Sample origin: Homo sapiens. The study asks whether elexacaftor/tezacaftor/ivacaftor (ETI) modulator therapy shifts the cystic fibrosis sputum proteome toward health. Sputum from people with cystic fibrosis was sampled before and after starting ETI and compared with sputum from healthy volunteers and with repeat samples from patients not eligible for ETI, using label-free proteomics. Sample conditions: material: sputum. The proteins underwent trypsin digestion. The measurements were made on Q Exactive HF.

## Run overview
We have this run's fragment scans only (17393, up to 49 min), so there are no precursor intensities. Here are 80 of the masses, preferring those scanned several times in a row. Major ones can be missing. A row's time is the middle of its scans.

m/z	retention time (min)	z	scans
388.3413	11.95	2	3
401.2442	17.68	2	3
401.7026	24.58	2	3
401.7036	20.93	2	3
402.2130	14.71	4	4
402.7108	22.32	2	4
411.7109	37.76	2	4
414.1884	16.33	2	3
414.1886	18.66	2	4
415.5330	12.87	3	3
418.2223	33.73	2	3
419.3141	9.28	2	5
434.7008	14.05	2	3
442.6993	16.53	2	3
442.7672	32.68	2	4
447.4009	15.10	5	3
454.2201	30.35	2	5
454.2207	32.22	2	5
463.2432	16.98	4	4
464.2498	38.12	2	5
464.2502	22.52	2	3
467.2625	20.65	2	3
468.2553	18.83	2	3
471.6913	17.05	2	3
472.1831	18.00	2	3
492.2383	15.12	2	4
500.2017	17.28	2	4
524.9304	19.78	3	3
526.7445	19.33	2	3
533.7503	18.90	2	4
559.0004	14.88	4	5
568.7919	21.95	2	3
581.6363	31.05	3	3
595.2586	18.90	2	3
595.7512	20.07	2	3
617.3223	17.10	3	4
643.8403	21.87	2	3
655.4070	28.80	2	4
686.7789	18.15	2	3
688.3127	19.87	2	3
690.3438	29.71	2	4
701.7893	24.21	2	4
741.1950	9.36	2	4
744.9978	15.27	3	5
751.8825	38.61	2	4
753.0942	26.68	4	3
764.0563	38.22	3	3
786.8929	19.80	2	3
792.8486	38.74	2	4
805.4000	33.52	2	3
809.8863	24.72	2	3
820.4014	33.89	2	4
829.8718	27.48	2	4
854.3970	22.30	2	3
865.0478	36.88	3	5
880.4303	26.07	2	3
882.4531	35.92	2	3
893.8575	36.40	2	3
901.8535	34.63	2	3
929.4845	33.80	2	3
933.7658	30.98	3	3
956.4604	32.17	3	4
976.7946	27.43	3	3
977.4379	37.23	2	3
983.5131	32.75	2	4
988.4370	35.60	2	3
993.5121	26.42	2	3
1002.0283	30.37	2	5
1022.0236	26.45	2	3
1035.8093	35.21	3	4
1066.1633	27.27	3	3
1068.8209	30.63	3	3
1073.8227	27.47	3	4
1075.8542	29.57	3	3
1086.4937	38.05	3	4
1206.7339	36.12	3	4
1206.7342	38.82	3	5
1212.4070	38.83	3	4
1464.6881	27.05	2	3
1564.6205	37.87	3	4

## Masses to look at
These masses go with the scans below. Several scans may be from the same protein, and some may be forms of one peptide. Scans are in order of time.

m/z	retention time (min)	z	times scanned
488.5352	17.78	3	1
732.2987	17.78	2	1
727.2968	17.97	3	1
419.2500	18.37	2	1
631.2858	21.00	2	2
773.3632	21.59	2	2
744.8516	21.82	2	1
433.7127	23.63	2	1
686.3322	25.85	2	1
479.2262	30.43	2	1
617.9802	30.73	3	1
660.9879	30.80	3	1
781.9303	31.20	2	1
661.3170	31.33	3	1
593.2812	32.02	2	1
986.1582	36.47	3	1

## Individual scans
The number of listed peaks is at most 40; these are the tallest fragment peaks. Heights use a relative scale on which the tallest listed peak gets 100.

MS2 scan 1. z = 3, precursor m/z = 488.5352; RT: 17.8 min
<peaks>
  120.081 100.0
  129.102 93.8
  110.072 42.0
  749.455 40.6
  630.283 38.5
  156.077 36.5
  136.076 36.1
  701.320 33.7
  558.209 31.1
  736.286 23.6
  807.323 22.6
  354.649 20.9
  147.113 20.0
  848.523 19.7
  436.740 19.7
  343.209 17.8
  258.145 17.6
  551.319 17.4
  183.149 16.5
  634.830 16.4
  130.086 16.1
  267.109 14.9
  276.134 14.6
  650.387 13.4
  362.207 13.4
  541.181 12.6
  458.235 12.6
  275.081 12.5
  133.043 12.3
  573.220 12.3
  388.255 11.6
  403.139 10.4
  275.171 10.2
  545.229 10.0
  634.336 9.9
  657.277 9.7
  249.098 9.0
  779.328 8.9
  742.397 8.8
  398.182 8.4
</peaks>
Assigned peaks: y1 +H 156.077 | y3 +NQ 398.182 | y4 +C(cam) 558.209 | y5 +V 657.277 | b5 573.220 | b6 +Y 736.286 | b7 +A 807.323 | y2-17 267.109 | y4-17 541.181 | a5 545.229 | a7 779.328 | internal C(cam)NQ 403.139 | H immonium 110.072 | F immonium 120.081 | C(cam) immonium 133.043 | Y immonium 136.076
First choice: AGC(cam)HFYAVC(cam)NQH (prob. 99%)

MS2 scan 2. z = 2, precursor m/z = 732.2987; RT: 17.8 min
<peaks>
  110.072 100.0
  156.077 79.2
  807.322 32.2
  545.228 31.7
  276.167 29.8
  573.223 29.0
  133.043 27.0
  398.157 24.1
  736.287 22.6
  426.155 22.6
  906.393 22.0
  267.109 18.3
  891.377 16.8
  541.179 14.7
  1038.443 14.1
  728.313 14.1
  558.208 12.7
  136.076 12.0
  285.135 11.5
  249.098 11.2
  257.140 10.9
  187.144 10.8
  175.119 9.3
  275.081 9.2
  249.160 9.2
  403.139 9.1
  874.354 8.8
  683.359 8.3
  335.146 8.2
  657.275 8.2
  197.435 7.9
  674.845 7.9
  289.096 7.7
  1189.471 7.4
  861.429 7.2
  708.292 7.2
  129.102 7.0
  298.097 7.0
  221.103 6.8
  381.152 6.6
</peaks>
Same neutral mass as scan 1, at another charge and at about the same time. The peaks in common include that scan's b5, b6, b7, y1, y4 and y5.
Assigned peaks: y1 +H 156.077 | y4 +C(cam)NQ 558.208 | y5 +V 657.275 | y6 +A 728.313 | y7 +Y 891.377 | y8 +F 1038.443 | b3 +AGC(cam) 289.096 | b4 +H 426.155 | b5 +F 573.223 | b6 +Y 736.287 | b7 +A 807.322 | b8 +V 906.393 | y2-17 267.109 | y3-17 381.152 | y4-17 541.179 | y7-17 874.354 | a5 545.228 | a6 708.292 | internal HF-28 257.140 | internal C(cam)N 275.081 | internal HF 285.135 | internal C(cam)H 298.097 | internal C(cam)NQ 403.139 | H immonium 110.072 | C(cam) immonium 133.043 | Y immonium 136.076
First choice: AGC(cam)HFYAVC(cam)NQH (prob. 99%)

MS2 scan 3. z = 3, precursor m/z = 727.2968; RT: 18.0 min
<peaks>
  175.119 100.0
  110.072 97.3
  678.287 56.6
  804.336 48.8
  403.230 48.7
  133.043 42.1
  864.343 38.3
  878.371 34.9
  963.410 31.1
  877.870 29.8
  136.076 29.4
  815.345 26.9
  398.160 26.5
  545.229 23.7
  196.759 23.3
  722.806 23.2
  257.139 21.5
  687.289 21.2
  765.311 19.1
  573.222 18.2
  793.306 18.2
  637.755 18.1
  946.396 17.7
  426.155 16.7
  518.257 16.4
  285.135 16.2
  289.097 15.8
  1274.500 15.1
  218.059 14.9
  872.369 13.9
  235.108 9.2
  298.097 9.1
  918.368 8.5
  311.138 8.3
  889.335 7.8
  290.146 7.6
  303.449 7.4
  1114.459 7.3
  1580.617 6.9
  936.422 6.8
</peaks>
Against scan 1, the neutral mass is about 716.28 Da heavier. Shared peaks include that scan's b5. Shifted by that mass: scan 1's y1 to 872.369 (y6 here), y3 to 1114.459 (y8 here), y4 to 1274.500 (y9 here).
Assigned peaks: y1 +R 175.119 | y2 +D 290.146 | y3 +I 403.230 | y4 +D 518.257 | y5 +C(cam) 678.287 | y6 +H(cam) 872.369 | y8 +NQ 1114.459 | y9 +C(cam) 1274.500 | y9(2+) 637.755 | y10(2+) +V 687.289 | y11(2+) +A 722.806 | y12(2+) +Y 804.336 | y13(2+) +F 877.870 | y14(2+) +H 946.396 | b3 +AGC(cam) 289.097 | b4 +H 426.155 | b5 +F 573.222 | b14(2+) 889.335 | a4 398.160 | a5 545.229 | internal GC(cam) 218.059 | internal YA 235.108 | internal HF-28 257.139 | internal HF 285.135 | internal C(cam)H 298.097 | internal FY 311.138 | H immonium 110.072 | C(cam) immonium 133.043 | Y immonium 136.076 | y13(2+)+i 878.371
First choice: AGC(cam)HFYAVC(cam)NQH(cam)C(cam)DIDR (prob. 70%)

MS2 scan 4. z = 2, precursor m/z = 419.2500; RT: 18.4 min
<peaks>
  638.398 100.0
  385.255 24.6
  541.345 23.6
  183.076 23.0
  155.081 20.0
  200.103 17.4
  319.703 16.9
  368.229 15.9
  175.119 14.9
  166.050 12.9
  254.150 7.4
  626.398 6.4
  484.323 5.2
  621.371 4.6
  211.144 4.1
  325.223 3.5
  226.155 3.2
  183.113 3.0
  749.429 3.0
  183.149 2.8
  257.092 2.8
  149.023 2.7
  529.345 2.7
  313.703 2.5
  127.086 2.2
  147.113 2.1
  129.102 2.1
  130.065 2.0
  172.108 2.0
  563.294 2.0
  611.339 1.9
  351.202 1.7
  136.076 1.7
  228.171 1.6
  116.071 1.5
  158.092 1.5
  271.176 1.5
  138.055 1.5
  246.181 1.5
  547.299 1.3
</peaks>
Assigned peaks: y1 +R 175.119 | y3 +PL 385.255 | y4 +V 484.323 | y5 +G 541.345 | y5(2+) 271.176 | y6 +P 638.398 | y6(2+) 319.703 | b2 +AQ 200.103 | y1-17 158.092 | y3-17 368.229 | y6-17 621.371 | y7-17 749.429 | b2-17 183.076 | a2 172.108 | internal PG-28 127.086 | internal PG 155.081 | internal PL-28 183.149 | internal PL 211.144 | internal PGV 254.150 | internal PGVP 351.202
First choice: AQPGVPLR (prob. 99%)

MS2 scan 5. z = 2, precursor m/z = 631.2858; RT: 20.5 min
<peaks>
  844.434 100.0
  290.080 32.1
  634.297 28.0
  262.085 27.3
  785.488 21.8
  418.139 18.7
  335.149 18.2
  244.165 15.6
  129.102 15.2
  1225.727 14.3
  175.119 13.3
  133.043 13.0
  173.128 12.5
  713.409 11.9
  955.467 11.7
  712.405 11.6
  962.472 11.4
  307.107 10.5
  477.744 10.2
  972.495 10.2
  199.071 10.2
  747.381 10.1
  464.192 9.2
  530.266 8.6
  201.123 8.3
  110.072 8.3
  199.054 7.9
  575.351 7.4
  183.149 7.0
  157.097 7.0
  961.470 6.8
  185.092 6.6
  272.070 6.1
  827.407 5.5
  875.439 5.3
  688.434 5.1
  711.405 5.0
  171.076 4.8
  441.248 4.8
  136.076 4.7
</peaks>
Assigned peaks: y1 +R 175.119 | y2 +C(cam) 335.149 | y3 +E 464.192 | y5 +GL 634.297 | y6 +L 747.381 | y7 +P 844.434 | y8 +Q 972.495 | b2 +C(cam)E 290.080 | b3 +Q 418.139 | y7-17 827.407 | y8-17 955.467 | y8-18(2+) 477.744 | b2-18 272.070 | a1 133.043 | a2 262.085
First choice: C(cam)EQPLGLEC(cam)R (prob. 99%)

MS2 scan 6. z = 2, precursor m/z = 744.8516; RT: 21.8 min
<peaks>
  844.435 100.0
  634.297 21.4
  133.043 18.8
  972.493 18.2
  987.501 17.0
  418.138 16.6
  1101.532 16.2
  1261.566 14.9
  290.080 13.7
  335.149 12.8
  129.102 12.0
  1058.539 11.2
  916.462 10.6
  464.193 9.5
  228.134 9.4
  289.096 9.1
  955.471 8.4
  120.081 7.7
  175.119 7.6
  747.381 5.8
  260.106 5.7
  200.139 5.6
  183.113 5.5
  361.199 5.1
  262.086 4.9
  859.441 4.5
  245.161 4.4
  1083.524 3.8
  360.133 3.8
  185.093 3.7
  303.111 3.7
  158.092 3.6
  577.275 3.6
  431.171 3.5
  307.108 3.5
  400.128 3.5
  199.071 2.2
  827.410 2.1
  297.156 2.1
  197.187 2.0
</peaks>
Relative to scan 5, this peptide measures about 227.13 Da heavier. Shared peaks include that scan's y1, y2, y3, y5, y6, y7 and y8.
Assigned peaks: y1 +R 175.119 | y2 +C(cam) 335.149 | y3 +E 464.193 | y4 +L 577.275 | y5 +G 634.297 | y6 +L 747.381 | y7 +P 844.435 | y8 +Q 972.493 | y9 +E 1101.532 | y10 +C(cam) 1261.566 | b3 +GAV 228.134 | y1-17 158.092 | y7-17 827.410 | y8-17 955.471 | y9-18 1083.524 | a3 200.139 | internal VC(cam) 260.106 | internal C(cam)E-28 262.086 | internal C(cam)E 290.080 | internal C(cam)EQ-18 400.128 | internal C(cam)EQ 418.138 | C(cam) immonium 133.043
First choice: GAVC(cam)EQPLGLEC(cam)R (prob. 99%)

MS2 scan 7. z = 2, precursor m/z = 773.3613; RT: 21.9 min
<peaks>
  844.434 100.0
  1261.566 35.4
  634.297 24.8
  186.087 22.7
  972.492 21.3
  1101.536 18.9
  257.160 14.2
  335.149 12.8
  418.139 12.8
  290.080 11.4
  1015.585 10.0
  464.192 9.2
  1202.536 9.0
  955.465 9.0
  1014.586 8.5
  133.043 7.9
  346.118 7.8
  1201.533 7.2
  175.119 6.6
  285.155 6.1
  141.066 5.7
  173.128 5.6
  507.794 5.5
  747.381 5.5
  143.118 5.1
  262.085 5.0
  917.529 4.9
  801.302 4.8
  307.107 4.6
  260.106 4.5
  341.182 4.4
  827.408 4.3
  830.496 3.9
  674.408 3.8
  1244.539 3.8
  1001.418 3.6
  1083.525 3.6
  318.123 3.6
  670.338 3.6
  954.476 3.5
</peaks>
Relative to scan 6, this peptide measures about 57.02 Da heavier. The peaks in common include that scan's y2, y3, y5, y6, y7, y8, y9 and y10. Shifted by that mass: that scan's b3 to 285.155 (b4 here).
Assigned peaks: y1 +R 175.119 | y2 +C(cam) 335.149 | y3 +E 464.192 | y5 +GL 634.297 | y6 +L 747.381 | y7 +P 844.434 | y8 +Q 972.492 | y9 +E 1101.536 | y10 +C(cam) 1261.566 | b3 +GGA 186.087 | b4 +V 285.155 | y2-17 318.123 | y7-17 827.408 | y8-18 954.476 | y8-17 955.465 | y9-18 1083.525 | y10-17 1244.539 | a4 257.160 | internal VC(cam) 260.106 | internal C(cam)E-28 262.085 | internal C(cam)E 290.080 | internal C(cam)EQ 418.139 | C(cam) immonium 133.043
First choice: GGAVC(cam)EQPLGLEC(cam)R (prob. 99%)

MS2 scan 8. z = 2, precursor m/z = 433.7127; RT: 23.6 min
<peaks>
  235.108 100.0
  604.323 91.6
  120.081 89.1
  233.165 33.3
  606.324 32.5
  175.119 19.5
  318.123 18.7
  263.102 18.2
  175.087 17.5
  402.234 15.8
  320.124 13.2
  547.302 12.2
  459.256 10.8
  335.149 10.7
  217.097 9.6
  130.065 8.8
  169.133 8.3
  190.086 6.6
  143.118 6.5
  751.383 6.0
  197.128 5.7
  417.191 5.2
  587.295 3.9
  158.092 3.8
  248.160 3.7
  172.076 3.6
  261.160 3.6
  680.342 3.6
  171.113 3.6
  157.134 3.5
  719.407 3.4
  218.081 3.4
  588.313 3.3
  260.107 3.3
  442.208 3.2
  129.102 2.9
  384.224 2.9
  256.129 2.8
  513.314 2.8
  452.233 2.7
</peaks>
Assigned peaks: y1 +R 175.119 | y2 +C(cam) 335.149 | y4 +LV 547.302 | y5 +G 604.323 | b2 +DF 263.102 | b3 +G 320.124 | y1-17 158.092 | y2-17 318.123 | y3-17 417.191 | y5-17 587.295 | a2 235.108 | internal GL-28 143.118 | internal GL 171.113 | internal VC(cam) 260.107 | F immonium 120.081
First choice: DFGLVC(cam)R (prob. 98%)

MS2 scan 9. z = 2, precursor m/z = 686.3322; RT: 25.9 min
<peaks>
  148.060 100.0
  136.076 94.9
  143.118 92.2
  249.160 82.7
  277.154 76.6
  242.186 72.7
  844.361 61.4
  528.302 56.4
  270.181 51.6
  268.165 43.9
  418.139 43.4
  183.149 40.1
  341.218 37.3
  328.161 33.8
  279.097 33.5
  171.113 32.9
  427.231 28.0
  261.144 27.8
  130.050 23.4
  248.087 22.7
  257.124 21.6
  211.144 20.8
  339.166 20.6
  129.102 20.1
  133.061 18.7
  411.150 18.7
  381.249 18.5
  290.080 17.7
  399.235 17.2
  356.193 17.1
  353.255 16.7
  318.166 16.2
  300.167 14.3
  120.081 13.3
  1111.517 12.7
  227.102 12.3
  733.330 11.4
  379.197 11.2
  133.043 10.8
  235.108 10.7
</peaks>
Assigned peaks: y1 +E 148.060 | y2 +L 261.144 | y3 +G 318.166 | y5 +PL 528.302 | b4 257.124 | b5 +A 328.161 | b6 +V 427.231 | b9 +C(cam)EQ 844.361 | b12 +PLG 1111.517 | y1-18 130.050 | a5 300.167 | a6 399.235 | internal PLG 268.165 | internal PLGL 381.249 | internal C(cam)EQ 418.139 | C(cam) immonium 133.043
First choice: AAGGAVC(cam)EQPLGLE (prob. 99%)

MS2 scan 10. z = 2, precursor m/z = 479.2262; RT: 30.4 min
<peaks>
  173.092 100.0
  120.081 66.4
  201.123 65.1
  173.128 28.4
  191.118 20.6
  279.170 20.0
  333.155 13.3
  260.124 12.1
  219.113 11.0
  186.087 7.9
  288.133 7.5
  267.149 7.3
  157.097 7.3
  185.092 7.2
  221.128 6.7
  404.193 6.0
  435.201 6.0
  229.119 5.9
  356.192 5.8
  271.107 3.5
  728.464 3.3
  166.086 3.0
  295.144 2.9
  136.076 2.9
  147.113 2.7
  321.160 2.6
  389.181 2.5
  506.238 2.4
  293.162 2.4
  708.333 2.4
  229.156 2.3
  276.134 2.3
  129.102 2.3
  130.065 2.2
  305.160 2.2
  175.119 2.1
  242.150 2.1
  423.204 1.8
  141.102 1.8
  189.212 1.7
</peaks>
Assigned peaks: y2 +PG 173.092 | y3 +S 260.124 | b2 +AF 219.113 | b3 +G 276.134 | b4 +Q 404.193 | y4-18 389.181 | a2 191.118 | internal SP-28 157.097 | internal SP 185.092 | internal GQ 186.087 | internal FF-28 267.149 | internal FF 295.144 | internal FGQ 333.155 | internal QFF 423.204 | F immonium 120.081
First choice: AFGQFFSPG (prob. 98%)

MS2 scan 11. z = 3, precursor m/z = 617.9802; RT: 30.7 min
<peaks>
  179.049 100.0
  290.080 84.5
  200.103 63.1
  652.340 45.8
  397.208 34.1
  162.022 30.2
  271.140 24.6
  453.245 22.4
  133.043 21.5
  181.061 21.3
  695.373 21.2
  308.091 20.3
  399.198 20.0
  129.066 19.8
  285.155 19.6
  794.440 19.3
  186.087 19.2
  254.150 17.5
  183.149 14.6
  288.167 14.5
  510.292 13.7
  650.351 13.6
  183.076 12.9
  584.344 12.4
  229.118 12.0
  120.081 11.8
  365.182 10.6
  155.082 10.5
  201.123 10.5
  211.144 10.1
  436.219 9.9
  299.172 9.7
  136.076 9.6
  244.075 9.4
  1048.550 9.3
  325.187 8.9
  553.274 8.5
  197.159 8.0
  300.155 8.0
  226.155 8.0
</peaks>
Assigned peaks: y1 +C(cam) 179.049 | y2 +E 308.091 | b2 +AQ 200.103 | b3 +A 271.140 | b4 +Q 399.198 | b6 +PG 553.274 | b7 +V 652.340 | b11 1048.550 | y2-18 290.080 | b2-17 183.076 | internal PG 155.082 | internal PL-28 183.149 | internal GQ 186.087 | internal VE-28 201.123 | internal PL 211.144 | internal VE 229.118 | internal PGV 254.150 | internal GQV 285.155 | internal LGQ 299.172 | internal LGE 300.155 | internal PLGE 397.208 | internal PLGEL 510.292 | C(cam) immonium 133.043
First choice: AQAQPGVPLGELGQVVEC(cam) (prob. 90%)

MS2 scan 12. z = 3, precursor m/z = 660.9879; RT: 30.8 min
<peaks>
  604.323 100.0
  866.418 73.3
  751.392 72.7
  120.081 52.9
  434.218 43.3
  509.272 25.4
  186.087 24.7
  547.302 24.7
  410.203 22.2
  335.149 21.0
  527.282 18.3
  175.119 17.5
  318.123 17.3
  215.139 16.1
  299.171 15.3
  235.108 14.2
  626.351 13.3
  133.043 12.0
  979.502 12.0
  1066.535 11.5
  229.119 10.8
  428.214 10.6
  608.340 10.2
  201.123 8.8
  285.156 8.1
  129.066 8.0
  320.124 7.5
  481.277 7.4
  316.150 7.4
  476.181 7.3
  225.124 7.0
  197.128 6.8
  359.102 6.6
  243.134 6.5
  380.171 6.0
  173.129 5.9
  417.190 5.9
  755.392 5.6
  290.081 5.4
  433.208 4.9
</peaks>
Relative to scan 8, the neutral mass is about 1114.53 Da heavier. The peaks in common include that scan's y1, y2, y4 and y5.
Assigned peaks: y1 +R 175.119 | y2 +C(cam) 335.149 | y3 +V 434.218 | y4 +L 547.302 | y5 +G 604.323 | y6 +F 751.392 | y7 +D 866.418 | y8 +L 979.502 | y9 +S 1066.535 | b2 +EL 243.134 | b4 +GQ 428.214 | b5 +V 527.282 | b6 +V 626.351 | b7 +E 755.392 | y2-17 318.123 | y3-17 417.190 | b2-18 225.124 | b4-18 410.203 | b5-18 509.272 | b6-18 608.340 | a2 215.139 | internal SL-28 173.129 | internal GQ 186.087 | internal SL 201.123 | internal VE 229.119 | internal GQV 285.156 | internal EC(cam) 290.081 | internal LGQ 299.171 | internal SLD 316.150 | internal DFG 320.124 | internal LDFG 433.208 | internal VEC(cam)S 476.181 | F immonium 120.081 | C(cam) immonium 133.043
First choice: ELGQVVEC(cam)SLDFGLVC(cam)R (prob. 99%)

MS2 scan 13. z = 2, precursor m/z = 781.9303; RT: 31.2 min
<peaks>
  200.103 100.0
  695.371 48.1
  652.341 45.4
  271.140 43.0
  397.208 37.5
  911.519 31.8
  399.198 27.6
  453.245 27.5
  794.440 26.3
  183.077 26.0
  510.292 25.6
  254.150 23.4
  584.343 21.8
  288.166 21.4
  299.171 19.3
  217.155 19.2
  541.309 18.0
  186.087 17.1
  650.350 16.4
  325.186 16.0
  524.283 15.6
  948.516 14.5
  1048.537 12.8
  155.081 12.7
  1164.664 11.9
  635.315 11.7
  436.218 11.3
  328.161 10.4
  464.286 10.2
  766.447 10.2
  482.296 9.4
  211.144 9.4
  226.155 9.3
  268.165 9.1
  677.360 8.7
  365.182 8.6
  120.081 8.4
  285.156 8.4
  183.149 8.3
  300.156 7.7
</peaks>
Against scan 11, the neutral mass is about 289.07 Da lighter. Shared peaks include that scan's b2, b3, b4, b7 and b11.
Assigned peaks: y2 +VV 217.155 | y9 911.519 | y12 +PGV 1164.664 | b2 +AQ 200.103 | b3 +A 271.140 | b4 +Q 399.198 | b7 +PGV 652.341 | b11 1048.537 | b2-17 183.077 | b7-17 635.315 | internal PG 155.081 | internal PL-28 183.149 | internal GQ 186.087 | internal PL 211.144 | internal PGV 254.150 | internal PLG 268.165 | internal GQV 285.156 | internal LGQ 299.171 | internal LGE 300.156 | internal QAQ 328.161 | internal PLGE 397.208 | internal PGVPL 464.286 | internal PLGEL 510.292
First choice: AQAQPGVPLGELGQVV (prob. 90%)

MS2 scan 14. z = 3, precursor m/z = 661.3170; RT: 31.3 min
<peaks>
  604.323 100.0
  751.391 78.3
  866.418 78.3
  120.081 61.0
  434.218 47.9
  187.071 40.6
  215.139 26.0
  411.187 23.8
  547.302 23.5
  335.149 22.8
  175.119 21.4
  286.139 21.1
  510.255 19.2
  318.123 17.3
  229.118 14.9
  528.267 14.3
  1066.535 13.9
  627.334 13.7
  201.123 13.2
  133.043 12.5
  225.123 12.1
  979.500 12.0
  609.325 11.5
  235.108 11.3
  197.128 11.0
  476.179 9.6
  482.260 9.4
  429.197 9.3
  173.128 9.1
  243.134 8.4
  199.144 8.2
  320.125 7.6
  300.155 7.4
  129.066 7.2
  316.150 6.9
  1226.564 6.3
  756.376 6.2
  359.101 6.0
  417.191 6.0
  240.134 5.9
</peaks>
Against scan 12, the neutral mass is about 0.99 Da heavier. Shared peaks include that scan's y2, y3, y4, y5, y6, y7, y8 and y9. Moved by the same mass: that scan's b4 to 429.197, b5 to 528.267, b6 to 627.334, b7 to 756.376.
Assigned peaks: y1 +R 175.119 | y2 +C(cam) 335.149 | y3 +V 434.218 | y4 +L 547.302 | y5 +G 604.323 | y6 +F 751.391 | y7 +D 866.418 | y8 +L 979.500 | y9 +S 1066.535 | y10 +C(cam) 1226.564 | b2 +EL 243.134 | b3 +G 300.155 | b4 +Q(deam) 429.197 | b5 +V 528.267 | b6 +V 627.334 | b7 +E 756.376 | y2-17 318.123 | y3-17 417.191 | b2-18 225.123 | b4-18 411.187 | b5-18 510.255 | b6-18 609.325 | a2 215.139 | internal SL-28 173.128 | internal GQ(deam) 187.071 | internal VV 199.144 | internal SL 201.123 | internal Q(deam)V 229.118 | internal GQ(deam)V 286.139 | internal SLD 316.150 | internal DFG 320.125 | internal VEC(cam)S 476.179 | F immonium 120.081 | C(cam) immonium 133.043
First choice: ELGQ(deam)VVEC(cam)SLDFGLVC(cam)R (prob. 99%)

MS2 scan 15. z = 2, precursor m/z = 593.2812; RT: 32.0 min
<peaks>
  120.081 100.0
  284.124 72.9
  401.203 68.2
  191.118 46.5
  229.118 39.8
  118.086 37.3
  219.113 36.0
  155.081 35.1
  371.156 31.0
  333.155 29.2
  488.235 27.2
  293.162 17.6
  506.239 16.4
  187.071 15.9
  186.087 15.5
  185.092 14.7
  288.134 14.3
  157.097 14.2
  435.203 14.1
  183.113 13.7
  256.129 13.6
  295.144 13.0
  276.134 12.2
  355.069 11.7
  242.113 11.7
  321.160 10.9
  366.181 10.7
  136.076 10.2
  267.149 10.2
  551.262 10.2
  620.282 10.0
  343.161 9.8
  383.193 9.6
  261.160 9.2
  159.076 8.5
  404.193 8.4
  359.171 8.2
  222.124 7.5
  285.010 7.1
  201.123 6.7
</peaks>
Relative to scan 10, this peptide measures about 228.11 Da heavier. Recurring here: that scan's b2, b3 and b4. Shifted by that mass: scan 10's y2 to 401.203 (y4 here), y3 to 488.235 (y5 here).
Assigned peaks: y1 +V 118.086 | y4 +PGE 401.203 | y5 +S 488.235 | b2 +AF 219.113 | b3 +G 276.134 | b4 +Q 404.193 | b5 +F 551.262 | y2-18 229.118 | y4-18 383.193 | a2 191.118 | internal PG 155.081 | internal SP-28 157.097 | internal GE-28 159.076 | internal SP 185.092 | internal GQ 186.087 | internal GE 187.071 | internal SPG 242.113 | internal FF-28 267.149 | internal PGE 284.124 | internal FF 295.144 | internal FGQ 333.155 | internal SPGE 371.156 | F immonium 120.081
First choice: AFGQFFSPGEV (prob. 99%)

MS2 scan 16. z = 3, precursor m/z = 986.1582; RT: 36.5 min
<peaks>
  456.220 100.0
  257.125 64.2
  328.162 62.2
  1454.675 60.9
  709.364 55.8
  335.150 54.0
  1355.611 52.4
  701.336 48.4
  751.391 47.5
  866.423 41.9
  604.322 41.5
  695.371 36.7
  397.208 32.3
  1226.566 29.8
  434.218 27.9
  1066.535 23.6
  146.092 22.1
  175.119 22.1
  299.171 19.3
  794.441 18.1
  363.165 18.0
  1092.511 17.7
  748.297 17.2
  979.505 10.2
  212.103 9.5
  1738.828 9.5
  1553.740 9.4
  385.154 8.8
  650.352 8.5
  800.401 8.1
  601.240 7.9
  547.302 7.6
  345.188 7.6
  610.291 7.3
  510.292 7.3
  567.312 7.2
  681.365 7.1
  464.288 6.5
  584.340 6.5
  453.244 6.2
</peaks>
Relative to scan 12, this peptide measures about 975.51 Da heavier. The peaks in common include scan 12's y2, y3, y4, y5, y6, y7, y8 and y9.
Assigned peaks: y1 +R 175.119 | y2 +C(cam) 335.150 | y3 +V 434.218 | y4 +L 547.302 | y5 +G 604.322 | y6 +F 751.391 | y7 +D 866.423 | y8 +L 979.505 | y9 +S 1066.535 | y10 +C(cam) 1226.566 | y11 +E 1355.611 | y12 +V 1454.675 | y13 +V 1553.740 | y15 +GQ 1738.828 | b2 +(cam)-AQ 257.125 | b3 +A 328.162 | b4 +Q 456.220 | b6 +PG 610.291 | b7 +V 709.364 | a7 681.365 | internal LGQ 299.171 | internal PLGE 397.208 | internal PGVPL 464.288 | internal PLGEL 510.292 | internal PLGELG 567.312
First choice: (cam)-AQAQPGVPLGELGQVVEC(cam)SLDFGLVC(cam)R (prob. 75%)

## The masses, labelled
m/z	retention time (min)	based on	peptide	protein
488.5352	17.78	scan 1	AGC(cam)HFYAVC(cam)NQH	MUC5B
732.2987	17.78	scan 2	AGC(cam)HFYAVC(cam)NQH	MUC5B
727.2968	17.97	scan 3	AGC(cam)HFYAVC(cam)NQH(cam)C(cam)DIDR (uncertain)	MUC5B, if the peptide is right
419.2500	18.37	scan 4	AQPGVPLR	MUC5B
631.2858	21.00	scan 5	C(cam)EQPLGLEC(cam)R	MUC5B
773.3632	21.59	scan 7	GGAVC(cam)EQPLGLEC(cam)R	MUC5B
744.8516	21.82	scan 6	GAVC(cam)EQPLGLEC(cam)R	MUC5B
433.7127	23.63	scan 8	DFGLVC(cam)R	MUC5B
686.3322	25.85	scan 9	AAGGAVC(cam)EQPLGLE	MUC5B
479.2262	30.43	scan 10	AFGQFFSPG	MUC5B
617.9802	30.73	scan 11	AQAQPGVPLGELGQVVEC(cam)	MUC5B
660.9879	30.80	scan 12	ELGQVVEC(cam)SLDFGLVC(cam)R	MUC5B
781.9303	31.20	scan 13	AQAQPGVPLGELGQVV	MUC5B
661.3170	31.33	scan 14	ELGQ(deam)VVEC(cam)SLDFGLVC(cam)R	MUC5B
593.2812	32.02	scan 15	AFGQFFSPGEV	MUC5B
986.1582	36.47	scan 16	(cam)-AQAQPGVPLGELGQVVEC(cam)SLDFGLVC(cam)R (uncertain)	MUC5B, if the peptide is right

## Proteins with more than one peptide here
- Scans 1, 2, 4, 5, 6, 7, 8, 9, 10, 11, 12, 13, 14 and 15: 12 peptides of Mucin-5B (MUC5B, Q9HC84). These scans cover residues 2346-2361, 2364-2388, 4176-4193, 4947-4957 and 4965-4976 of its 5762 residues. Scans 3 and 16 may belong here too.